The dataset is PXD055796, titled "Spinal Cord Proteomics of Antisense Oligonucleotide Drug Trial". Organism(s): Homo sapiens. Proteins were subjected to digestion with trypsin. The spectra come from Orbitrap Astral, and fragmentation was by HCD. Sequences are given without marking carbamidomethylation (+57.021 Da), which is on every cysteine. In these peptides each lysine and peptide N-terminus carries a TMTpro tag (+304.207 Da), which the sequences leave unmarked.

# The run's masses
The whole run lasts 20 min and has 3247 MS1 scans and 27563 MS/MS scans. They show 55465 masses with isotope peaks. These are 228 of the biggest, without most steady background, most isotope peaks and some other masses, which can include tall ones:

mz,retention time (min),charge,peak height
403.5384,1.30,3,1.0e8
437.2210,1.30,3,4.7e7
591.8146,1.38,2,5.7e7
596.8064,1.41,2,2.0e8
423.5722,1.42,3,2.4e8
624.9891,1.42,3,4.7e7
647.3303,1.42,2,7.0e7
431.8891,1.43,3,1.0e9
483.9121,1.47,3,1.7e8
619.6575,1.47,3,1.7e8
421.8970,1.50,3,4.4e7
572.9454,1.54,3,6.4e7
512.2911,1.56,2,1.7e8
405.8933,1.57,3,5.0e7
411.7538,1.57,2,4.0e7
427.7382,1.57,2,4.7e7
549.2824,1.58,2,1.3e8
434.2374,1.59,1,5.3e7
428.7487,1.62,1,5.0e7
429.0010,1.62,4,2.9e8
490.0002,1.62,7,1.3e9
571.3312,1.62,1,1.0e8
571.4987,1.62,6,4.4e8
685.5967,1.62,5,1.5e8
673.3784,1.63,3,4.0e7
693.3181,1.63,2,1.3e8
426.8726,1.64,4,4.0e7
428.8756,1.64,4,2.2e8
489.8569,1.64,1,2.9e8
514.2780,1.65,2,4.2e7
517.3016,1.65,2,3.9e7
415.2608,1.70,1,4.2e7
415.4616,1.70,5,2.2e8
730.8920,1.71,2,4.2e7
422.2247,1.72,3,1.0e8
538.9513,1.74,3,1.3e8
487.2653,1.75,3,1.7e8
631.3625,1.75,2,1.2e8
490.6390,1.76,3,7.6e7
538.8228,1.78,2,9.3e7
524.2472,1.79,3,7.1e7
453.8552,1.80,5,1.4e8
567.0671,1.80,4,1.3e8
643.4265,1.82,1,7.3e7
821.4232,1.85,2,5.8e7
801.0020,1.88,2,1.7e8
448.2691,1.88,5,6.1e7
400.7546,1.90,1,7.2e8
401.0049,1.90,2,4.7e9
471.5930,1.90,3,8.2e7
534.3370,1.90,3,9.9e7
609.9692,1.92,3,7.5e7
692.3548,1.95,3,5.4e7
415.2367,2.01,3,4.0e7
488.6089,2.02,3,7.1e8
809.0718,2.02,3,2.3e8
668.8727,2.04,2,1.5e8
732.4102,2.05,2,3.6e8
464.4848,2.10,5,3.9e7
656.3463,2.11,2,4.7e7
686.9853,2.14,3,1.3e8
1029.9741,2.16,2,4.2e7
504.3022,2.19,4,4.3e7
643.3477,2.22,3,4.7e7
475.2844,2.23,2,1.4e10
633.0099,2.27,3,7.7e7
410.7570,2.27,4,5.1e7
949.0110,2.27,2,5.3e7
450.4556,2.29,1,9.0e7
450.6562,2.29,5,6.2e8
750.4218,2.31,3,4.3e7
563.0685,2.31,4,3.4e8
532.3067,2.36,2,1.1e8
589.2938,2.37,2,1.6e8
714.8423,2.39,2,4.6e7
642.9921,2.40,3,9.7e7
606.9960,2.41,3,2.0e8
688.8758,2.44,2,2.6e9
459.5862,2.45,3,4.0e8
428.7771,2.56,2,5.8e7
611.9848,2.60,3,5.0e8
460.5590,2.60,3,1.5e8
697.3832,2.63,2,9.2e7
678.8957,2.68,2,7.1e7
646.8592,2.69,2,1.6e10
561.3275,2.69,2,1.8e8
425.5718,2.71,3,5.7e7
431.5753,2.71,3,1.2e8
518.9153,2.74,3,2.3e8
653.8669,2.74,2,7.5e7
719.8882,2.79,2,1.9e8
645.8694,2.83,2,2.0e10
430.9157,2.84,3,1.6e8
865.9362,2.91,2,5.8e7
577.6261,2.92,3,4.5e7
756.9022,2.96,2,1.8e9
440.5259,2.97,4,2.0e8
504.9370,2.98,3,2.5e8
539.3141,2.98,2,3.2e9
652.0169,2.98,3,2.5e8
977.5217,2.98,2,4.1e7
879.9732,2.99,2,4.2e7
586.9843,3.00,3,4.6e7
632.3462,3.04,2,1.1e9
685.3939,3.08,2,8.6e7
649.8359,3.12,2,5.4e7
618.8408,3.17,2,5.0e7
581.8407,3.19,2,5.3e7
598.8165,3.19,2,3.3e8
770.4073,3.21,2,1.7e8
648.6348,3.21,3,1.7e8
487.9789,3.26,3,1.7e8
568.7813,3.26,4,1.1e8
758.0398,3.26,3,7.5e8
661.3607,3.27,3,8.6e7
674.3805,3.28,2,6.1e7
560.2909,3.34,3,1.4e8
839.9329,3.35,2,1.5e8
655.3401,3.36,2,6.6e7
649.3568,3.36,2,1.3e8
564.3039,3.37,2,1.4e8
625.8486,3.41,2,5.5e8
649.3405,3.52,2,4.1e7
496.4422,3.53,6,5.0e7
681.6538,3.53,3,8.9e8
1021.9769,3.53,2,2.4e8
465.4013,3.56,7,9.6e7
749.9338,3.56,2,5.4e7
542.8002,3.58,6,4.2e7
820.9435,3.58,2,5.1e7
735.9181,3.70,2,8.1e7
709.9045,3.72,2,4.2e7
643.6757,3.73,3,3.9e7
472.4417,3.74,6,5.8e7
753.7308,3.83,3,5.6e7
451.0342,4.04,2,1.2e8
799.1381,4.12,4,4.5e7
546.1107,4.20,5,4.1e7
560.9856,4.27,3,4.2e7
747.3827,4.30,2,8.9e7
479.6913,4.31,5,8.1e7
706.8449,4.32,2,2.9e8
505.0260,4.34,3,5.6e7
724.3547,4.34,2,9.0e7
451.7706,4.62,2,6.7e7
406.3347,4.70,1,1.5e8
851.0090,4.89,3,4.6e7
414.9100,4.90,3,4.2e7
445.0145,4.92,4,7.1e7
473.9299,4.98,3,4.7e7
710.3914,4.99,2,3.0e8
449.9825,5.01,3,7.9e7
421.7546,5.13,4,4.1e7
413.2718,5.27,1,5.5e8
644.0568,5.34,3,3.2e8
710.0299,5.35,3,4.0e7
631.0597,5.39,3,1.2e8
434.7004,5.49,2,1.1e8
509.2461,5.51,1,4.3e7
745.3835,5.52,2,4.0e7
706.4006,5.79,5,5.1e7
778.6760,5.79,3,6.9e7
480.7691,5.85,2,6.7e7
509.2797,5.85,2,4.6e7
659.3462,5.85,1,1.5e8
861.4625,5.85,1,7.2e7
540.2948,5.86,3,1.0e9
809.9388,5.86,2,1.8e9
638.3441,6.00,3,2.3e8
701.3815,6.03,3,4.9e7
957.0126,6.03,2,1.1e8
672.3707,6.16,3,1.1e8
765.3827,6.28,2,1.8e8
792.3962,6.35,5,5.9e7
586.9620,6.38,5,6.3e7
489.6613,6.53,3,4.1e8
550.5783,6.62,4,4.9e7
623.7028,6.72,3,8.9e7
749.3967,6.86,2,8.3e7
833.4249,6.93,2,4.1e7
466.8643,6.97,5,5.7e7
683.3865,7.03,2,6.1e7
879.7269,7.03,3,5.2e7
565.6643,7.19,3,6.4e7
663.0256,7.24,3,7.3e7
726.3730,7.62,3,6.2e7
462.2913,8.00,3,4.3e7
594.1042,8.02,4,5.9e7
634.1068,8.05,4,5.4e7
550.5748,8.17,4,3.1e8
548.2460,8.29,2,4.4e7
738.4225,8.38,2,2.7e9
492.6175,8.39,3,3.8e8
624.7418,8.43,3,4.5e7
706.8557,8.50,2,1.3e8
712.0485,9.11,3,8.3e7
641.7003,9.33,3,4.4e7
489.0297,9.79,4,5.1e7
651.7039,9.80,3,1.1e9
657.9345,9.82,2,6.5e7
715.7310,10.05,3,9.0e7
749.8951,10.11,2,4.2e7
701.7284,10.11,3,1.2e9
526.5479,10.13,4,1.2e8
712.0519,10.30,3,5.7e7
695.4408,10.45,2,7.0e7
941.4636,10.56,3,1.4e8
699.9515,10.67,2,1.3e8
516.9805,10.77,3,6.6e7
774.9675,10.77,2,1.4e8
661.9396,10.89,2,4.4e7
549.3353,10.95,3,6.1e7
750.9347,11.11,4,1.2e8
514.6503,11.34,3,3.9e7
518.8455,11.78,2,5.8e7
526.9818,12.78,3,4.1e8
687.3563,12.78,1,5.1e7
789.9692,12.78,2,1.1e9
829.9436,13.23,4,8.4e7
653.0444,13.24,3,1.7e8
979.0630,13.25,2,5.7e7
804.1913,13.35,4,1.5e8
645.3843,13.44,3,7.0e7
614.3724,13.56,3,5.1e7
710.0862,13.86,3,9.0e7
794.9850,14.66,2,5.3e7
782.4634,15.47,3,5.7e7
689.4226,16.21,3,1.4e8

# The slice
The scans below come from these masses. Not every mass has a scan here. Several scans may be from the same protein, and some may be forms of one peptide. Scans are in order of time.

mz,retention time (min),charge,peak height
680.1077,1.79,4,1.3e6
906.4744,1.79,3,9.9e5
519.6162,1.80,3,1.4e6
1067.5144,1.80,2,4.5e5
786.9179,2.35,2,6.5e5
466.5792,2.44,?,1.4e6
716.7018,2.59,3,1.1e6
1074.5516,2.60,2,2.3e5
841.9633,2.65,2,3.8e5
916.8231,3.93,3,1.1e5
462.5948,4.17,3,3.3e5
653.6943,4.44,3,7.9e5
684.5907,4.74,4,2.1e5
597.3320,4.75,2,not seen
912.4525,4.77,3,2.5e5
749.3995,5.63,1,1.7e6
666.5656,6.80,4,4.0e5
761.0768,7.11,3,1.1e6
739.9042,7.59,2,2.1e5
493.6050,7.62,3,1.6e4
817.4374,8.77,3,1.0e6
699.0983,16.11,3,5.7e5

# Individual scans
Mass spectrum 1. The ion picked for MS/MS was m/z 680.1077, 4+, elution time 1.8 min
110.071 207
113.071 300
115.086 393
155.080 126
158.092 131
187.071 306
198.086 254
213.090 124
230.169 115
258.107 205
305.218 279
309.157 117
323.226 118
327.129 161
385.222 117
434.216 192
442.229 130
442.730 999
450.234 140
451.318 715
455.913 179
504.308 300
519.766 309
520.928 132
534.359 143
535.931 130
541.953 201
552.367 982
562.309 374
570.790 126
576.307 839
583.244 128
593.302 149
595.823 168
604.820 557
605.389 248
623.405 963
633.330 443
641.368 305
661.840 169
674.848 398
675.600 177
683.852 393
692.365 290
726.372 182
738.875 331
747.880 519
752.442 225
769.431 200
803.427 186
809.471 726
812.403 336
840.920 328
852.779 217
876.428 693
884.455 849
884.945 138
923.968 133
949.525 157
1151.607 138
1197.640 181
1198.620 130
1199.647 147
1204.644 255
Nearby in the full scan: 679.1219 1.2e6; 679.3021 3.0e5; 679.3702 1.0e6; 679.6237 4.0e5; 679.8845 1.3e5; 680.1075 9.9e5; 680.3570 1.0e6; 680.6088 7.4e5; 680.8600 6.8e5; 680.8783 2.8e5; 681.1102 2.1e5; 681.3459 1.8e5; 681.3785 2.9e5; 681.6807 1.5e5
Best match: AQHQDPGLGGTQEGARGEATK at M+1
Assignment confidence: 0.80
Next best: AQHQDPGLGGTQ(+0.98)EGARGEATK (prob. 0.10)
The 1 Da shift has two readings: isotope or deamidation.
Protein: DnaJ homolog subfamily B member 2 (DNAJB2, P25686)
Peak identities (top candidate): y1 +K 451.318, y2 +T 552.367, y3 +A 623.405, y4 +E 752.442, y5 +G 809.471, b2 +AQ 504.308, b3 +H 641.368, b4 +Q 769.431, b4(2+) 385.222, b5 +D 884.455, b5(2+) 442.730, b7(2+) +PG 519.766, b8 +L 1151.607, b8(2+) 576.307, b9(2+) +G 604.820, b10(2+) +G 633.330, b11(2+) +T 683.852, b12(2+) +Q 747.880, b13(2+) +E 812.403, b14(2+) +G 840.920, b15(2+) +A 876.428, y2-18 534.359, y3-18 605.389, y9-18 1204.644, b5-17(2+) 434.216, b9-18(2+) 595.823, b11-18(2+) 674.848, b12-18(2+) 738.875, p-17(4+) 675.600, internal PG 155.080, internal EG 187.071, internal QE 258.107, imm. H 110.071

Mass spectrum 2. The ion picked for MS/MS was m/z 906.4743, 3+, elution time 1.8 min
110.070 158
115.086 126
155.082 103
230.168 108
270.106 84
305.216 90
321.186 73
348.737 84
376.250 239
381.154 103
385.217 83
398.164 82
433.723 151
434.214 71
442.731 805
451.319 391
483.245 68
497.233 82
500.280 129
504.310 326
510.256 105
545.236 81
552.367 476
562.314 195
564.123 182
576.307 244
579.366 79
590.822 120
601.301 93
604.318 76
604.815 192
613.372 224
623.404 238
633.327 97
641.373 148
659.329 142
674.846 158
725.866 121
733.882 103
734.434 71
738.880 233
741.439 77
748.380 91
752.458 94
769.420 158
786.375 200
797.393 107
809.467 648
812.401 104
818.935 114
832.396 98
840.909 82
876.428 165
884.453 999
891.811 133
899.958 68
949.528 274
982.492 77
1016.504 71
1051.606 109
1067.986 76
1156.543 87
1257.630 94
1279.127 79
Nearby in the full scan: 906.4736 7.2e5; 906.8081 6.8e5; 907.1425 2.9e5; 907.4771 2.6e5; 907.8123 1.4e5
Best match: AQHQDPGLGGTQEGAR(+0.98)GEATK
Assignment confidence: 0.99
Protein: DnaJ homolog subfamily B member 2 (DNAJB2, P25686)
Peak identities: y1 +K 451.319, y2 +T 552.367, y3 +A 623.404, y4 +E 752.458, y5 +G 809.467, b1 +A 376.250, b2 +Q 504.310, b3 +H 641.373, b3(2+) 321.186, b4 +Q 769.420, b4(2+) 385.217, b5 +D 884.453, b5(2+) 442.731, b8(2+) +PGL 576.307, b9(2+) +G 604.815, b10(2+) +G 633.327, b13(2+) +TQE 812.401, b14(2+) +G 840.909, b15(2+) +A 876.428, y4-18 734.434, y6-17 949.528, b5-18(2+) 433.723, b5-17(2+) 434.214, b11-18(2+) 674.846, b12-18(2+) 738.880, b14-17(2+) 832.396, a3 613.372, internal PG 155.082, internal DPG 270.106, internal HQD 381.154, internal QDPG 398.164, imm. H 110.070, intact tag 305.216

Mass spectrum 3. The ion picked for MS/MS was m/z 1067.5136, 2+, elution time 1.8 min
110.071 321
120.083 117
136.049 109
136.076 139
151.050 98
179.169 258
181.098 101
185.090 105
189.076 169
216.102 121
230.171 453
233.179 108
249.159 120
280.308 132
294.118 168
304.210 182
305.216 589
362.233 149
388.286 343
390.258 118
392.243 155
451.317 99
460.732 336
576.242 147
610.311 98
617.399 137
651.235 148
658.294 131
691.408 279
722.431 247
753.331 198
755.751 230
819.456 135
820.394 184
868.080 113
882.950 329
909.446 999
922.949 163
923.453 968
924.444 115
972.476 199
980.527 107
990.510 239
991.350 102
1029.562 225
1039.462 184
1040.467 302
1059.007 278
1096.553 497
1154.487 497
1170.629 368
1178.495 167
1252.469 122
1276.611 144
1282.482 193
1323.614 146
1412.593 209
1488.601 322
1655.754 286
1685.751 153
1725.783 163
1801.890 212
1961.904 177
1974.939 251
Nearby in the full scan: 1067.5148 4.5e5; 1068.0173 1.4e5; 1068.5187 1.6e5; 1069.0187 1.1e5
Best match: SMGSQEDDSGNKPSS
Assignment confidence: 0.75
Protein: COP9 signalosome complex subunit 3 (COPS3, Q9UNS2), if the peptide is right
Peak identities: y4 722.431, y7 +SGN 980.527, b1 +S 392.243, b6 924.444, b7 +D 1039.462, b8 +D 1154.487, b11 +SGN 1412.593, b12(2+) +K 922.949, y5-17 819.456

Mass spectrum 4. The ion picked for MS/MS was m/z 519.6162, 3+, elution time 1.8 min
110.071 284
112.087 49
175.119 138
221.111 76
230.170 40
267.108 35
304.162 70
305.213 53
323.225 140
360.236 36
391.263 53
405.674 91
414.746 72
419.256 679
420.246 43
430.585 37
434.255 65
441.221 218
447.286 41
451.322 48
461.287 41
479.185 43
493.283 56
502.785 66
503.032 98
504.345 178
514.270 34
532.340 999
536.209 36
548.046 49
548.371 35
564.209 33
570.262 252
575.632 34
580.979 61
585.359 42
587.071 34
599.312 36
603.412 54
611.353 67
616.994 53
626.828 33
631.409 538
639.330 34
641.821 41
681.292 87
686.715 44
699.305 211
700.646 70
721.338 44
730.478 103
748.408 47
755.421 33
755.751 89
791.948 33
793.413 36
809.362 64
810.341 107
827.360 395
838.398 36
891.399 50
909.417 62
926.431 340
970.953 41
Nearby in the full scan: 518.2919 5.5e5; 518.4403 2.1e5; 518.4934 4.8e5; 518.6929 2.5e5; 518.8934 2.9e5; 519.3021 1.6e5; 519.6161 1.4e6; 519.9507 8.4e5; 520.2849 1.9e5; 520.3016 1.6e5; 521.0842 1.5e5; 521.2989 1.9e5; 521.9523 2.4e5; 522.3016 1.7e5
Best match: NLVVQEEHER
Assignment confidence: 0.99
Protein: Ras GTPase-activating-like protein IQGAP1 (IQGAP1, P46940)
Peak identities: y1 +R 175.119, y2 +E 304.162, y3 +H 441.221, y3(2+) 221.111, y4 +E 570.262, y5 +E 699.305, y6 +Q 827.360, y7 +V 926.431, b1 +N 419.256, b2 +L 532.340, b3 +V 631.409, b4 +V 730.478, y5-18 681.292, y6-17 810.341, y6-17(2+) 405.674, a1 391.263, a2 504.345, a3 603.412, internal EH 267.108, imm. H 110.071, imm. R-17 112.087, intact tag 305.213

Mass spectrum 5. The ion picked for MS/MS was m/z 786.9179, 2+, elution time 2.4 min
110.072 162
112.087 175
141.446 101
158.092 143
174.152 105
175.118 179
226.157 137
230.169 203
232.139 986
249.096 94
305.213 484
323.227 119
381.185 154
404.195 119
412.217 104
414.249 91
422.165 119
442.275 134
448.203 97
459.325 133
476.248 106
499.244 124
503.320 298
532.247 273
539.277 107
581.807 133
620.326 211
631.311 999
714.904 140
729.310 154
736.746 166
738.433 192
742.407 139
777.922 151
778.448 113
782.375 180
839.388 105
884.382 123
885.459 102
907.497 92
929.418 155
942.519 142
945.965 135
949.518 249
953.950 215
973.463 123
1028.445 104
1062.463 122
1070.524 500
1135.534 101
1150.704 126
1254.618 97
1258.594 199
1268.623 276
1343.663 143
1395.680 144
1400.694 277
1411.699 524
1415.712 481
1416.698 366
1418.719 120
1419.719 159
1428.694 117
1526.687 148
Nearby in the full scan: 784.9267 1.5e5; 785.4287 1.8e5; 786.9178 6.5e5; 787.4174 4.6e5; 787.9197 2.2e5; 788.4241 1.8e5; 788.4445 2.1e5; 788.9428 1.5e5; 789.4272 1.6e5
Best match: PTPVQDVQGDGR
Assignment confidence: 0.99
Protein: Platelet-activating factor acetylhydrolase IB subunit alpha1 (PAFAH1B3, Q15102)
Peak identities: y1 +R 175.118, y2 +G 232.139, y4 +GD 404.195, y5 +Q 532.247, y6 +V 631.311, y9 +VQD 973.463, y10 +P 1070.524, b2 +PT 503.320, b6 942.519, y1-17 158.092, y7-17 729.310, p-18(2+) 777.922, internal PVQDV 539.277, imm. R-17 112.087, intact tag 305.213

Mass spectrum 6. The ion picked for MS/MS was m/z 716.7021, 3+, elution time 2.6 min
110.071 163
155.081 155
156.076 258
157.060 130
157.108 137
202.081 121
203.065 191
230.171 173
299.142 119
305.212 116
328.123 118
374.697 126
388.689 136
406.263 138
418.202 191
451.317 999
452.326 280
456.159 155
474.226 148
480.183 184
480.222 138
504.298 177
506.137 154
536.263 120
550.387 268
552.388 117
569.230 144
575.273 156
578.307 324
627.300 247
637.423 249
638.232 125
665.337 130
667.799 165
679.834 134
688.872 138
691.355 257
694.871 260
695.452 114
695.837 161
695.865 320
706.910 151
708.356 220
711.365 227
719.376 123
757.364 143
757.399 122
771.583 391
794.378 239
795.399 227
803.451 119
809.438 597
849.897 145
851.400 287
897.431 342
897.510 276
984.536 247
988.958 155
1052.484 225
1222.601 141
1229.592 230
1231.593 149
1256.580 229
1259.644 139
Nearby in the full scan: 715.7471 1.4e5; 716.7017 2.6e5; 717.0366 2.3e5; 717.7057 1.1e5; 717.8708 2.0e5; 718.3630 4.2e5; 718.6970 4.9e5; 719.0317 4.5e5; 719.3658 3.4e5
Best match: TGN(+0.98)ESGSNLSDSGSVK
Assignment confidence: 0.95
Protein: CAP-Gly domain-containing linker protein 2 (CLIP2, Q9UDT6)
Peak identities: y1 +K 451.317, y2 +V 550.387, y3 +S 637.423, b1 +T 406.263, b3 +GN(+0.98) 578.307, b5 +ES 794.378, b6 +G 851.400, b8 +SN 1052.484, intact tag 305.212

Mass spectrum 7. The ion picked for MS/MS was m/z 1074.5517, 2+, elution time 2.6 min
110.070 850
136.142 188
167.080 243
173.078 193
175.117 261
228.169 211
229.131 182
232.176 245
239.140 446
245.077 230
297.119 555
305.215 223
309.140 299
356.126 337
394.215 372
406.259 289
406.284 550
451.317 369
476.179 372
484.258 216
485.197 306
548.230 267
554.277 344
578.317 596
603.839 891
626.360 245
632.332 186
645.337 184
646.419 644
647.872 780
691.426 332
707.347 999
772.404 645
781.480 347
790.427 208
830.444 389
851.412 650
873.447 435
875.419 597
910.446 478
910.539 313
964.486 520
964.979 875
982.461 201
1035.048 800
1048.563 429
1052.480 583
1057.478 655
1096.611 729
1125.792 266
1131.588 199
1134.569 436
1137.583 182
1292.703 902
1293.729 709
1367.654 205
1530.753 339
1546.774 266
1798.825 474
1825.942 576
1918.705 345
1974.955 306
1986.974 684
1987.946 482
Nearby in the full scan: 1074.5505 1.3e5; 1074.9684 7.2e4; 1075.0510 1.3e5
Same neutral mass as scan 6, in a different charge state and at about the same time. The peaks in common include that scan's b1, b3, b6, b8 and y1.
Best match: TGN(+0.98)ESGSNLSDSGSVK
Assignment confidence: 0.65
Protein: CAP-Gly domain-containing linker protein 2 (CLIP2, Q9UDT6), if the peptide is right
Peak identities: y1 +K 451.317, y5 781.480, y8 +LSD 1096.611, b1 +T 406.259, b3 +GN(+0.98) 578.317, b4 +E 707.347, b6 +SG 851.412, b8 +SN 1052.480, intact tag 305.215

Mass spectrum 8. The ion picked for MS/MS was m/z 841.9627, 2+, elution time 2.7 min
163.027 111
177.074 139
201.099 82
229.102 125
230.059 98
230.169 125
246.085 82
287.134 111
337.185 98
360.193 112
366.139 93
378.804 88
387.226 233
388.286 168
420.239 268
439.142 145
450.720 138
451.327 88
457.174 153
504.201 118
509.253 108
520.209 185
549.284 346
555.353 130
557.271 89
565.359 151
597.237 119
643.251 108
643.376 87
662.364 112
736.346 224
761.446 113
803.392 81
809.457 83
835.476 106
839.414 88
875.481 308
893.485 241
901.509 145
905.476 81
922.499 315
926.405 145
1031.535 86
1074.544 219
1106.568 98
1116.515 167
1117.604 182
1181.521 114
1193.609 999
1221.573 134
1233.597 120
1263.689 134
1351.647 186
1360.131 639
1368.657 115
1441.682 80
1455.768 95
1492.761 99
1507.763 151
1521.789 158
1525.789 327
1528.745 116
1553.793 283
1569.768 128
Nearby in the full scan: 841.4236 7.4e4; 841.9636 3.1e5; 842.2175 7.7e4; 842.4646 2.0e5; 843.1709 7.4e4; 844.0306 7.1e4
Best match: DEIVNNENK
Assignment confidence: 0.99
Protein: Protein disulfide-isomerase A3 (PDIA3, P30101)
Peak identities: y1 +K 451.327, y2 +N 565.359, y5 +NNE 922.499, y8 +EIV 1263.689, b1 +D 420.239, b2 +E 549.284, b3 +I 662.364, b4 +V 761.446, b5 +N 875.481, y5-17 905.476, y7-17 1117.604

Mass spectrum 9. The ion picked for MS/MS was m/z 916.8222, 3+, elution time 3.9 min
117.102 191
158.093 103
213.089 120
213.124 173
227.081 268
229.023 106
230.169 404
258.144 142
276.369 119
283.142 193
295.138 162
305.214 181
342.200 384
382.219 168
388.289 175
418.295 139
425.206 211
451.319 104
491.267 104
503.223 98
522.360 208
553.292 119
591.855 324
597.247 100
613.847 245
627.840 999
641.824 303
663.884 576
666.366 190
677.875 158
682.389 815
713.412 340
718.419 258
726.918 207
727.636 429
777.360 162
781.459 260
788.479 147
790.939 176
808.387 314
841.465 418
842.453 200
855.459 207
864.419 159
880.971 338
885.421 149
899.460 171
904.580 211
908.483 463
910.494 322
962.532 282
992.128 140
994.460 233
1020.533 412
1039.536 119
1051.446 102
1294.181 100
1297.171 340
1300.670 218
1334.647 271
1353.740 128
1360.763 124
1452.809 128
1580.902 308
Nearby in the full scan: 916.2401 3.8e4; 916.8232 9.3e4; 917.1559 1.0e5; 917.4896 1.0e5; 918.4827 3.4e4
Best match: SKEDGEVVQEEEVCAK
Assignment confidence: 0.99
Protein: Cell death regulator Aven (AVEN, Q9NQS1)
Peak identities: y1 +K 451.319, y2 +A 522.360, y3 +C 682.389, y4 +V 781.459, y5 +E 910.494, y6 +E 1039.536, b6(2+) 627.840, b7 +V 1353.740, b8 +V 1452.809, b8(2+) 726.918, b9 +Q 1580.902, b9(2+) 790.939, b10(2+) +E 855.459, intact tag 305.214

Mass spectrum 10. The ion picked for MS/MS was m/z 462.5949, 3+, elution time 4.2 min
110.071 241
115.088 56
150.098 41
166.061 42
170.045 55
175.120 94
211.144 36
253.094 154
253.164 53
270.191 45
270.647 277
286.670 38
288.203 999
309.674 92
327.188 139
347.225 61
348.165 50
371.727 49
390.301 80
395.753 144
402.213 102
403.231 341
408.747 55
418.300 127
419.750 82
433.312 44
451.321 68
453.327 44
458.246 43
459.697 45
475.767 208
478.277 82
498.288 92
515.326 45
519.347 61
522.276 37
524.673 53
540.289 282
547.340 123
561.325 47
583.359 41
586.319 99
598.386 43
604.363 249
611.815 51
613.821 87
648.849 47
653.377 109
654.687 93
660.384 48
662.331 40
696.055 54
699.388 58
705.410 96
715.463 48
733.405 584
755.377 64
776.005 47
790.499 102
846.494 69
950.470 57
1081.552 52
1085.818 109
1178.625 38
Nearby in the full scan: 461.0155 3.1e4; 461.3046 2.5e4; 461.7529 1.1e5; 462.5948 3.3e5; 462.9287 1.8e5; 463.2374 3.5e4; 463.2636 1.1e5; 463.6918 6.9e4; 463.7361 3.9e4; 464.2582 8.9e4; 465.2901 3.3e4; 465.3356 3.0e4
Best match: LEGELHDLR
Assignment confidence: 0.99
Protein: Prelamin-A/C (LMNA, P02545)
Peak identities: y1 +R 175.120, y2 +L 288.203, y3 +D 403.231, y4 +H 540.289, y4(2+) 270.647, y5 +L 653.377, y5(2+) 327.188, b1 +L 418.300, b2 +E 547.340, b3 +G 604.363, b4 +E 733.405, b5 +L 846.494, y2-18 270.191, y4-18 522.276, y8-18 950.470, a1 390.301, a2 519.347, a4 705.410, internal HD 253.094, imm. H 110.071

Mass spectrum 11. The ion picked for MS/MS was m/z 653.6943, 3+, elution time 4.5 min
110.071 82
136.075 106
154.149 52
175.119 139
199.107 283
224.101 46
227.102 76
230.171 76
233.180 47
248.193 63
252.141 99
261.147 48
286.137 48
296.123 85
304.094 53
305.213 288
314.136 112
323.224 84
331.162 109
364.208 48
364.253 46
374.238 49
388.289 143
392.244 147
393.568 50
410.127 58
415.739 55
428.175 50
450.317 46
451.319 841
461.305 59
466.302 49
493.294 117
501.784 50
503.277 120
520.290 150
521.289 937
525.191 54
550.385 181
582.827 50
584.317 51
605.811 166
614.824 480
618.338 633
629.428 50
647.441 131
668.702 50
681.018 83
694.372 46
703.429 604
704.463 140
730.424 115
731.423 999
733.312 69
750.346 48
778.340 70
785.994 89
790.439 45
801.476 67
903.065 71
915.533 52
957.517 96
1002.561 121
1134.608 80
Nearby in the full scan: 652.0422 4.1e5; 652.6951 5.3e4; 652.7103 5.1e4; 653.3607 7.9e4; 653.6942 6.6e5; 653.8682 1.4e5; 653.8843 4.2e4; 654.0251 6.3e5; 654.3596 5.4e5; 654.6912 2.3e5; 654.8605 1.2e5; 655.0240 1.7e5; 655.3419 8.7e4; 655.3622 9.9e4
Best match: SEPIPESND(-18.01)GPVK
Assignment confidence: 0.75
Next best: SEPIPES(-18.01)NDGPVK (prob. 0.15)
The peaks do not settle the modification site.
Protein: Protein disulfide-isomerase A3 (PDIA3, P30101)
Peak identities (top candidate): y1 +K 451.319, y2 +V 550.385, y3 +P 647.441, y4 +G 704.463, y5 +D(-18.01) 801.476, y6 +N 915.533, y7 +S 1002.561, y7(2+) 501.784, y9(2+) +PE 614.824, b1 +S 392.244, b2 +E 521.289, b3 +P 618.338, b4 +I 731.423, b6 +PE 957.517, y3-18 629.428, y9-18(2+) 605.811, b2-18 503.277, a1 364.253, a2 493.294, a4 703.429, internal EP-28 199.107, internal EP 227.102, internal PES-18 296.123, internal PES 314.136, internal PESN 428.175, internal PESND(-18.01) 525.191, intact tag 305.213

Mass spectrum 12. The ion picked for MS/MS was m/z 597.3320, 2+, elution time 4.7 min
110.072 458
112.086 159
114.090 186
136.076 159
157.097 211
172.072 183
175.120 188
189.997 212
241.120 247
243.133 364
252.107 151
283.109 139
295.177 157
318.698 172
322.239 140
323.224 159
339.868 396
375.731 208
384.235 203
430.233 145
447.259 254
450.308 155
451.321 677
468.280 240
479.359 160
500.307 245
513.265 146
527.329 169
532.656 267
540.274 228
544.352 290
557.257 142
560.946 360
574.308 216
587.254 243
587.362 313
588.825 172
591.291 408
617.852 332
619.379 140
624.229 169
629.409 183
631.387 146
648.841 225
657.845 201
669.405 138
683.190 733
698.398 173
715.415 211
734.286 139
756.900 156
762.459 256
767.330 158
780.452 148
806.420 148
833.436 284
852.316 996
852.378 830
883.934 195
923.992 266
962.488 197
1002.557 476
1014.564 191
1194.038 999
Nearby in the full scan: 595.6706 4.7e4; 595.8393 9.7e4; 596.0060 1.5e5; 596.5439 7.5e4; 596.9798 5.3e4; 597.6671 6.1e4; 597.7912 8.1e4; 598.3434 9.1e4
Best match: unassigned

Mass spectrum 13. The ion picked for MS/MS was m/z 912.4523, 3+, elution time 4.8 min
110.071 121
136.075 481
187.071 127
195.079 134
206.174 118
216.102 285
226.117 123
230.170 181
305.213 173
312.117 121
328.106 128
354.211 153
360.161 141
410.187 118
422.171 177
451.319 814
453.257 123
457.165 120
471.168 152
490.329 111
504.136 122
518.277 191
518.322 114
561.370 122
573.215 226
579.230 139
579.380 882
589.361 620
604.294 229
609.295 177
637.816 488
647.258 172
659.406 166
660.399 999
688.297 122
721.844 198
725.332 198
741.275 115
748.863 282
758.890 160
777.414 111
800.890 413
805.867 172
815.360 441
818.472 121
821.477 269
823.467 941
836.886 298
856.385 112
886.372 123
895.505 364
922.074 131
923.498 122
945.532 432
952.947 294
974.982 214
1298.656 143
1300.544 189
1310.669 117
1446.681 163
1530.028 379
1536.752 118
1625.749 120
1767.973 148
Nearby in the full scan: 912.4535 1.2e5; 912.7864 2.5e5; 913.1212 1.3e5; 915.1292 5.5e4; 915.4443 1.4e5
Best match: NVAAYTEQEEADSQGCVQK
Assignment confidence: 0.99
Protein: Golgin subfamily A member 4 (GOLGA4, Q13439)
Peak identities: y1 +K 451.319, y2 +Q 579.380, y5 +GCV 895.505, b2 +NV 518.322, b3 +A 589.361, b4 +A 660.399, b5 +Y 823.467, b9 1310.669, b12 +EAD 1625.749, y11-18 1536.752, a2 490.329, a3 561.370, imm. Y 136.075, intact tag 305.213

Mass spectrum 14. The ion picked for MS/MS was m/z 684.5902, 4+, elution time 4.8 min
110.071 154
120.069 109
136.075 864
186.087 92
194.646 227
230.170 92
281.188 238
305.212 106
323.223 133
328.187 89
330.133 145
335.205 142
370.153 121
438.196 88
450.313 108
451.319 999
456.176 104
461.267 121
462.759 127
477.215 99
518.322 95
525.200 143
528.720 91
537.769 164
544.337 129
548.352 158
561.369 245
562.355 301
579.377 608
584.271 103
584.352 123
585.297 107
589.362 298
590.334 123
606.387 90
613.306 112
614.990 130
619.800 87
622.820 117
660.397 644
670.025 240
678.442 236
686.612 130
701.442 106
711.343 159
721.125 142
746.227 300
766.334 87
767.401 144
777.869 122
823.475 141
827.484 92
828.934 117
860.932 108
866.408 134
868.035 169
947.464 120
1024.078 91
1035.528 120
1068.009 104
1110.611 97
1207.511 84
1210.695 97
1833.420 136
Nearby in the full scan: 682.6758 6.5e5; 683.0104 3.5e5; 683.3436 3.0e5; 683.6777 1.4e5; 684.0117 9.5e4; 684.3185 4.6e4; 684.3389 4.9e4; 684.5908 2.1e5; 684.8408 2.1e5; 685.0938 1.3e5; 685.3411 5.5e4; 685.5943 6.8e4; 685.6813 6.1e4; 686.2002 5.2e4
The same neutral mass as scan 13, at another charge and at about the same time. Recurring here: scan 13's b2, b3, b4, b5, y1 and y2.
Best match: NVAAYTEQEEADSQGCVQK
Assignment confidence: 0.99
Protein: Golgin subfamily A member 4 (GOLGA4, Q13439)
Peak identities: y1 +K 451.319, y2 +Q 579.377, y3 +V 678.442, y8(2+) 613.306, y11(2+) +EEA 777.869, b2 +NV 518.322, b3 +A 589.362, b4 +A 660.397, b5 +Y 823.475, y2-17 562.355, b7-18 1035.528, a3 561.369, internal QG 186.087, imm. Y 136.075, intact tag 305.212

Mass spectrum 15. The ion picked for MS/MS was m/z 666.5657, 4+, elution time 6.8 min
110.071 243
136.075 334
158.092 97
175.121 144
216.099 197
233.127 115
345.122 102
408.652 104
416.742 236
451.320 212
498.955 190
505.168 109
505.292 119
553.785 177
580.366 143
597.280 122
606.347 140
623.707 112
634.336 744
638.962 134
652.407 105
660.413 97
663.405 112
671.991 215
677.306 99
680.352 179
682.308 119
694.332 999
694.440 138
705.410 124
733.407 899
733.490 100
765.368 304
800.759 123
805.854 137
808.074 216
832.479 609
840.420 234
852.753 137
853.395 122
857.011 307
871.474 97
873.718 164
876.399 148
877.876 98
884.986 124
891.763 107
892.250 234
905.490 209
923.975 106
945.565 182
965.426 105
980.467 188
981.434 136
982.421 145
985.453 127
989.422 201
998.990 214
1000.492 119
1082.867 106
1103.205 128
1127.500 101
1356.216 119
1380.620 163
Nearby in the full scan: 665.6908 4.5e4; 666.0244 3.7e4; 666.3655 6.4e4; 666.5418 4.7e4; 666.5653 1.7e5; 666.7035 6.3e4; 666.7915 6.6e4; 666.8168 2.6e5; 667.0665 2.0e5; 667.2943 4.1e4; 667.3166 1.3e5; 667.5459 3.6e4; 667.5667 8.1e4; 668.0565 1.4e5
Best match: EAEVVLCGGTESM(+15.99)SQAPYCVR
Assignment confidence: 0.99
Protein: 3-ketoacyl-CoA thiolase, mitochondrial (ACAA2, P42765)
Peak identities: y1 +R 175.121, y4 +YCV 597.280, y5 +P 694.332, y6 +A 765.368, y8 +SQ 980.467, y9 +M(+15.99) 1127.500, b2 +EA 505.292, b3 +E 634.336, b4 +V 733.407, b5 +V 832.479, b6 +L 945.565, y1-17 158.092, y5-17 677.306, y7-17 876.399, y12-64 1380.620, a3 606.347, a4 705.410, internal SQ 216.099, imm. Y 136.075

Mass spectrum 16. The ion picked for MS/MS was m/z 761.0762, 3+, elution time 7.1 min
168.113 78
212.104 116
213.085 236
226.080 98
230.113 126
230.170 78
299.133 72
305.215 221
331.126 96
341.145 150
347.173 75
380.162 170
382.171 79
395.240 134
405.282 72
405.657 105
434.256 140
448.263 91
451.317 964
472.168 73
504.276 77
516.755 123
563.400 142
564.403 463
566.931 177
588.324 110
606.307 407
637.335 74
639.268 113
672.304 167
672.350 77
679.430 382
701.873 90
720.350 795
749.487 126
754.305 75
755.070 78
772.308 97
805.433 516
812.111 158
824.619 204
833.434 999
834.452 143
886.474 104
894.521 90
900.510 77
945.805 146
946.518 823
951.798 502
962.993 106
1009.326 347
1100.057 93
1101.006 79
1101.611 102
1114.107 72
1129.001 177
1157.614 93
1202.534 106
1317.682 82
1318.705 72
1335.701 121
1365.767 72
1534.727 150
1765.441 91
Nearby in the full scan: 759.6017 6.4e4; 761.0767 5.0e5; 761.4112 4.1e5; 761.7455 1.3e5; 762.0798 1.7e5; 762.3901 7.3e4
Best match: EGDNILPDQTSQDLK
Assignment confidence: 0.99
Protein: Cell death regulator Aven (AVEN, Q9NQS1)
Peak identities: y1 +K 451.317, y2 +L 564.403, y3 +D 679.430, y5 +SQ 894.521, y9 1335.701, b1 +E 434.256, b3 +GD 606.307, b4 +N 720.350, b5 +I 833.434, b6 +L 946.518, y4-18(2+) 395.240, y9-18 1317.682, a5 805.433, p-18(3+) 755.070, internal QT-18 212.104, internal PD 213.085, internal QT 230.113, internal SQD 331.126, internal PDQ 341.145, intact tag 305.215

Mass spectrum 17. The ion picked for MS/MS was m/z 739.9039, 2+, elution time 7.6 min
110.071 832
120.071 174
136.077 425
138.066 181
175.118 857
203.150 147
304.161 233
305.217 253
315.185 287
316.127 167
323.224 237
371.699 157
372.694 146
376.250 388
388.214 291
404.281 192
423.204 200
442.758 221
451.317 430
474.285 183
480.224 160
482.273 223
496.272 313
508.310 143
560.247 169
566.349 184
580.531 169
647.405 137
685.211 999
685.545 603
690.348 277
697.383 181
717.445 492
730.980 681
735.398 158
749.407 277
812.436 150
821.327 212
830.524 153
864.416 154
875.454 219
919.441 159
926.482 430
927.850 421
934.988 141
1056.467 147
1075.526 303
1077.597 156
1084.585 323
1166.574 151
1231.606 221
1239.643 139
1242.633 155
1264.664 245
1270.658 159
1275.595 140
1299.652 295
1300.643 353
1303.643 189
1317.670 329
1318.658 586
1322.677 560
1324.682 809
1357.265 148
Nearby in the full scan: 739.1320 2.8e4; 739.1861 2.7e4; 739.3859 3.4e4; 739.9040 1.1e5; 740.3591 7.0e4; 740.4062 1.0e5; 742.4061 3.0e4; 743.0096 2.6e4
Best match: VAELLSEEER
Assignment confidence: 0.90
Protein: Janus kinase and microtubule-interacting protein 3 (JAKMIP3, Q5VZ66)
Peak identities: y1 +R 175.118, y2 +E 304.161, y7 875.454, y9 +AE 1075.526, b1 +V 404.281, b4 +AEL 717.445, b5 +L 830.524

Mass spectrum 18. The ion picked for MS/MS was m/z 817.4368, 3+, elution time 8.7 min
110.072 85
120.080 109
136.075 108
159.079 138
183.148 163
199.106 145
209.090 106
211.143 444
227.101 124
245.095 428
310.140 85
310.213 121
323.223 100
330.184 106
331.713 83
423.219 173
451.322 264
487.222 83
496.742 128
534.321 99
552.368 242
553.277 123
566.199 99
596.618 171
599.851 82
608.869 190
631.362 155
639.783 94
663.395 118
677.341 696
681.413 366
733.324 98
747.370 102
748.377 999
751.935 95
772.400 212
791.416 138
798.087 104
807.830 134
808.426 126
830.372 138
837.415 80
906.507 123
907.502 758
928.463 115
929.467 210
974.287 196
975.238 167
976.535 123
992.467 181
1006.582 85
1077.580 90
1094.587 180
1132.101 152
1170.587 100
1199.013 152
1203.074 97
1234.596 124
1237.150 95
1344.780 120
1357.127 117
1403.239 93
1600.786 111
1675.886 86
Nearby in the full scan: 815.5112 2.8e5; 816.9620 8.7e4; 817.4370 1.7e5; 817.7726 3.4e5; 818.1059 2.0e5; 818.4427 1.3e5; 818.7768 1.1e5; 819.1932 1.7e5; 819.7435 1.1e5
Best match: QEDAPM(+15.99)IEPLVPEETK
Assignment confidence: 0.99
Protein: Band 4.1-like protein 3 (EPB41L3, Q9Y2J2)
Peak identities: y1 +K 451.322, y2 +T 552.368, y3 +E 681.413, y5 +PE 907.502, y6 +V 1006.582, y8(2+) +PL 608.869, b3 +QED 677.341, b4 +A 748.377, b6 +PM(+15.99) 992.467, b8 +IE 1234.596, y3-18 663.395, y8-18(2+) 599.851, a2 534.321, internal PLV 310.213, internal PM(+15.99)IE 487.222

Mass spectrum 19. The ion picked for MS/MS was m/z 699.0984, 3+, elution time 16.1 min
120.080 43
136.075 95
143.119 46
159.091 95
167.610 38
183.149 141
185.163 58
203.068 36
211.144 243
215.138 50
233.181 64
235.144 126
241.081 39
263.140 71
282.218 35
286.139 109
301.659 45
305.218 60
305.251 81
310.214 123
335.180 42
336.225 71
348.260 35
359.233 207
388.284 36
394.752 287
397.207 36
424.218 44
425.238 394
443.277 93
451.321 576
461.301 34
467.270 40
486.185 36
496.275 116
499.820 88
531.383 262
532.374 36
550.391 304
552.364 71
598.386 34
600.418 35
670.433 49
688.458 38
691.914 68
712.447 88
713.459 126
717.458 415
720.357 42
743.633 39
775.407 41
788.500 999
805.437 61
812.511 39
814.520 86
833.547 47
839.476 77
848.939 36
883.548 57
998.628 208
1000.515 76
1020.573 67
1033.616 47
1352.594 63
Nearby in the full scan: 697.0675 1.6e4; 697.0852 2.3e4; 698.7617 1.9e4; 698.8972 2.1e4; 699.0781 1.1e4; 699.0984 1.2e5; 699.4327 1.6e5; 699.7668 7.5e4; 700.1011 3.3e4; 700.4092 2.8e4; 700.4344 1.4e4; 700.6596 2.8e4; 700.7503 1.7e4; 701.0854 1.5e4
Best match: LLWAPLVDAVYVK
Assignment confidence: 0.99
Protein: Acetyl-coenzyme A transporter 1 (SLC33A1, O00400)
Peak identities: y1 +K 451.321, y2 +V 550.391, y3 +Y 713.459, y4 +V 812.511, y5 +A 883.548, b2 +LL 531.383, b3 +W 717.458, b4 +A 788.500, b6 +PL 998.628, internal PL-28 183.149, internal PL 211.144, internal VY-28 235.144, internal VY 263.140, internal VDA 286.139, internal PLV 310.214, internal PLVD 425.238, internal PLVDA 496.275, imm. Y 136.075, imm. W 159.091

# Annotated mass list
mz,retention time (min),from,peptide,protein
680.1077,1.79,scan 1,AQHQDPGLGGTQEGARGEATK at M+1 (uncertain),DNAJB2
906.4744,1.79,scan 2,AQHQDPGLGGTQEGAR(+0.98)GEATK,DNAJB2
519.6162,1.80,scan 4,NLVVQEEHER,IQGAP1
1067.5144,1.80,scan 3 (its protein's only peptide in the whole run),SMGSQEDDSGNKPSS (uncertain),"COPS3, if the peptide is right (rests on one peptide)"
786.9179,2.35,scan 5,PTPVQDVQGDGR,PAFAH1B3
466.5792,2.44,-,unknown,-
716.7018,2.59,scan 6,TGN(+0.98)ESGSNLSDSGSVK,CLIP2
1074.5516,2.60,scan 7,TGN(+0.98)ESGSNLSDSGSVK (uncertain),"CLIP2, if the peptide is right"
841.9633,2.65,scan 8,DEIVNNENK,PDIA3
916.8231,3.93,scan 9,SKEDGEVVQEEEVCAK,AVEN
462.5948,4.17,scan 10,LEGELHDLR,LMNA
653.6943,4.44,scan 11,SEPIPESND(-18.01)GPVK (site uncertain),PDIA3
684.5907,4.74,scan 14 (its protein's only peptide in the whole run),NVAAYTEQEEADSQGCVQK,GOLGA4 (rests on one peptide)
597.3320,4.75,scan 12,unknown,-
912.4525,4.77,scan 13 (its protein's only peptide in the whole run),NVAAYTEQEEADSQGCVQK,GOLGA4 (rests on one peptide)
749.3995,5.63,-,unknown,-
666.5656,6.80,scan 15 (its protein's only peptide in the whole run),EAEVVLCGGTESM(+15.99)SQAPYCVR,ACAA2 (rests on one peptide)
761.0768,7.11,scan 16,EGDNILPDQTSQDLK,AVEN
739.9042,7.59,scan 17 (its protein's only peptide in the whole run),VAELLSEEER,JAKMIP3 (rests on one peptide)
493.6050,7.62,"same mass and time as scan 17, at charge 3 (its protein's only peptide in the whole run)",VAELLSEEER,JAKMIP3 (rests on one peptide)
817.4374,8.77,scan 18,QEDAPM(+15.99)IEPLVPEETK,EPB41L3
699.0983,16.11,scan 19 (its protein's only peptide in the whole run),LLWAPLVDAVYVK,SLC33A1 (rests on one peptide)

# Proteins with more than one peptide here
- Scans 8 and 11: 2 peptides of Protein disulfide-isomerase A3 (PDIA3, P30101). These scans cover residues 367-379 and 387-395 of its 505 residues.
- Scans 9 and 16: 2 peptides of Cell death regulator Aven (AVEN, Q9NQS1). These scans cover residues 298-328 of its 362 residues.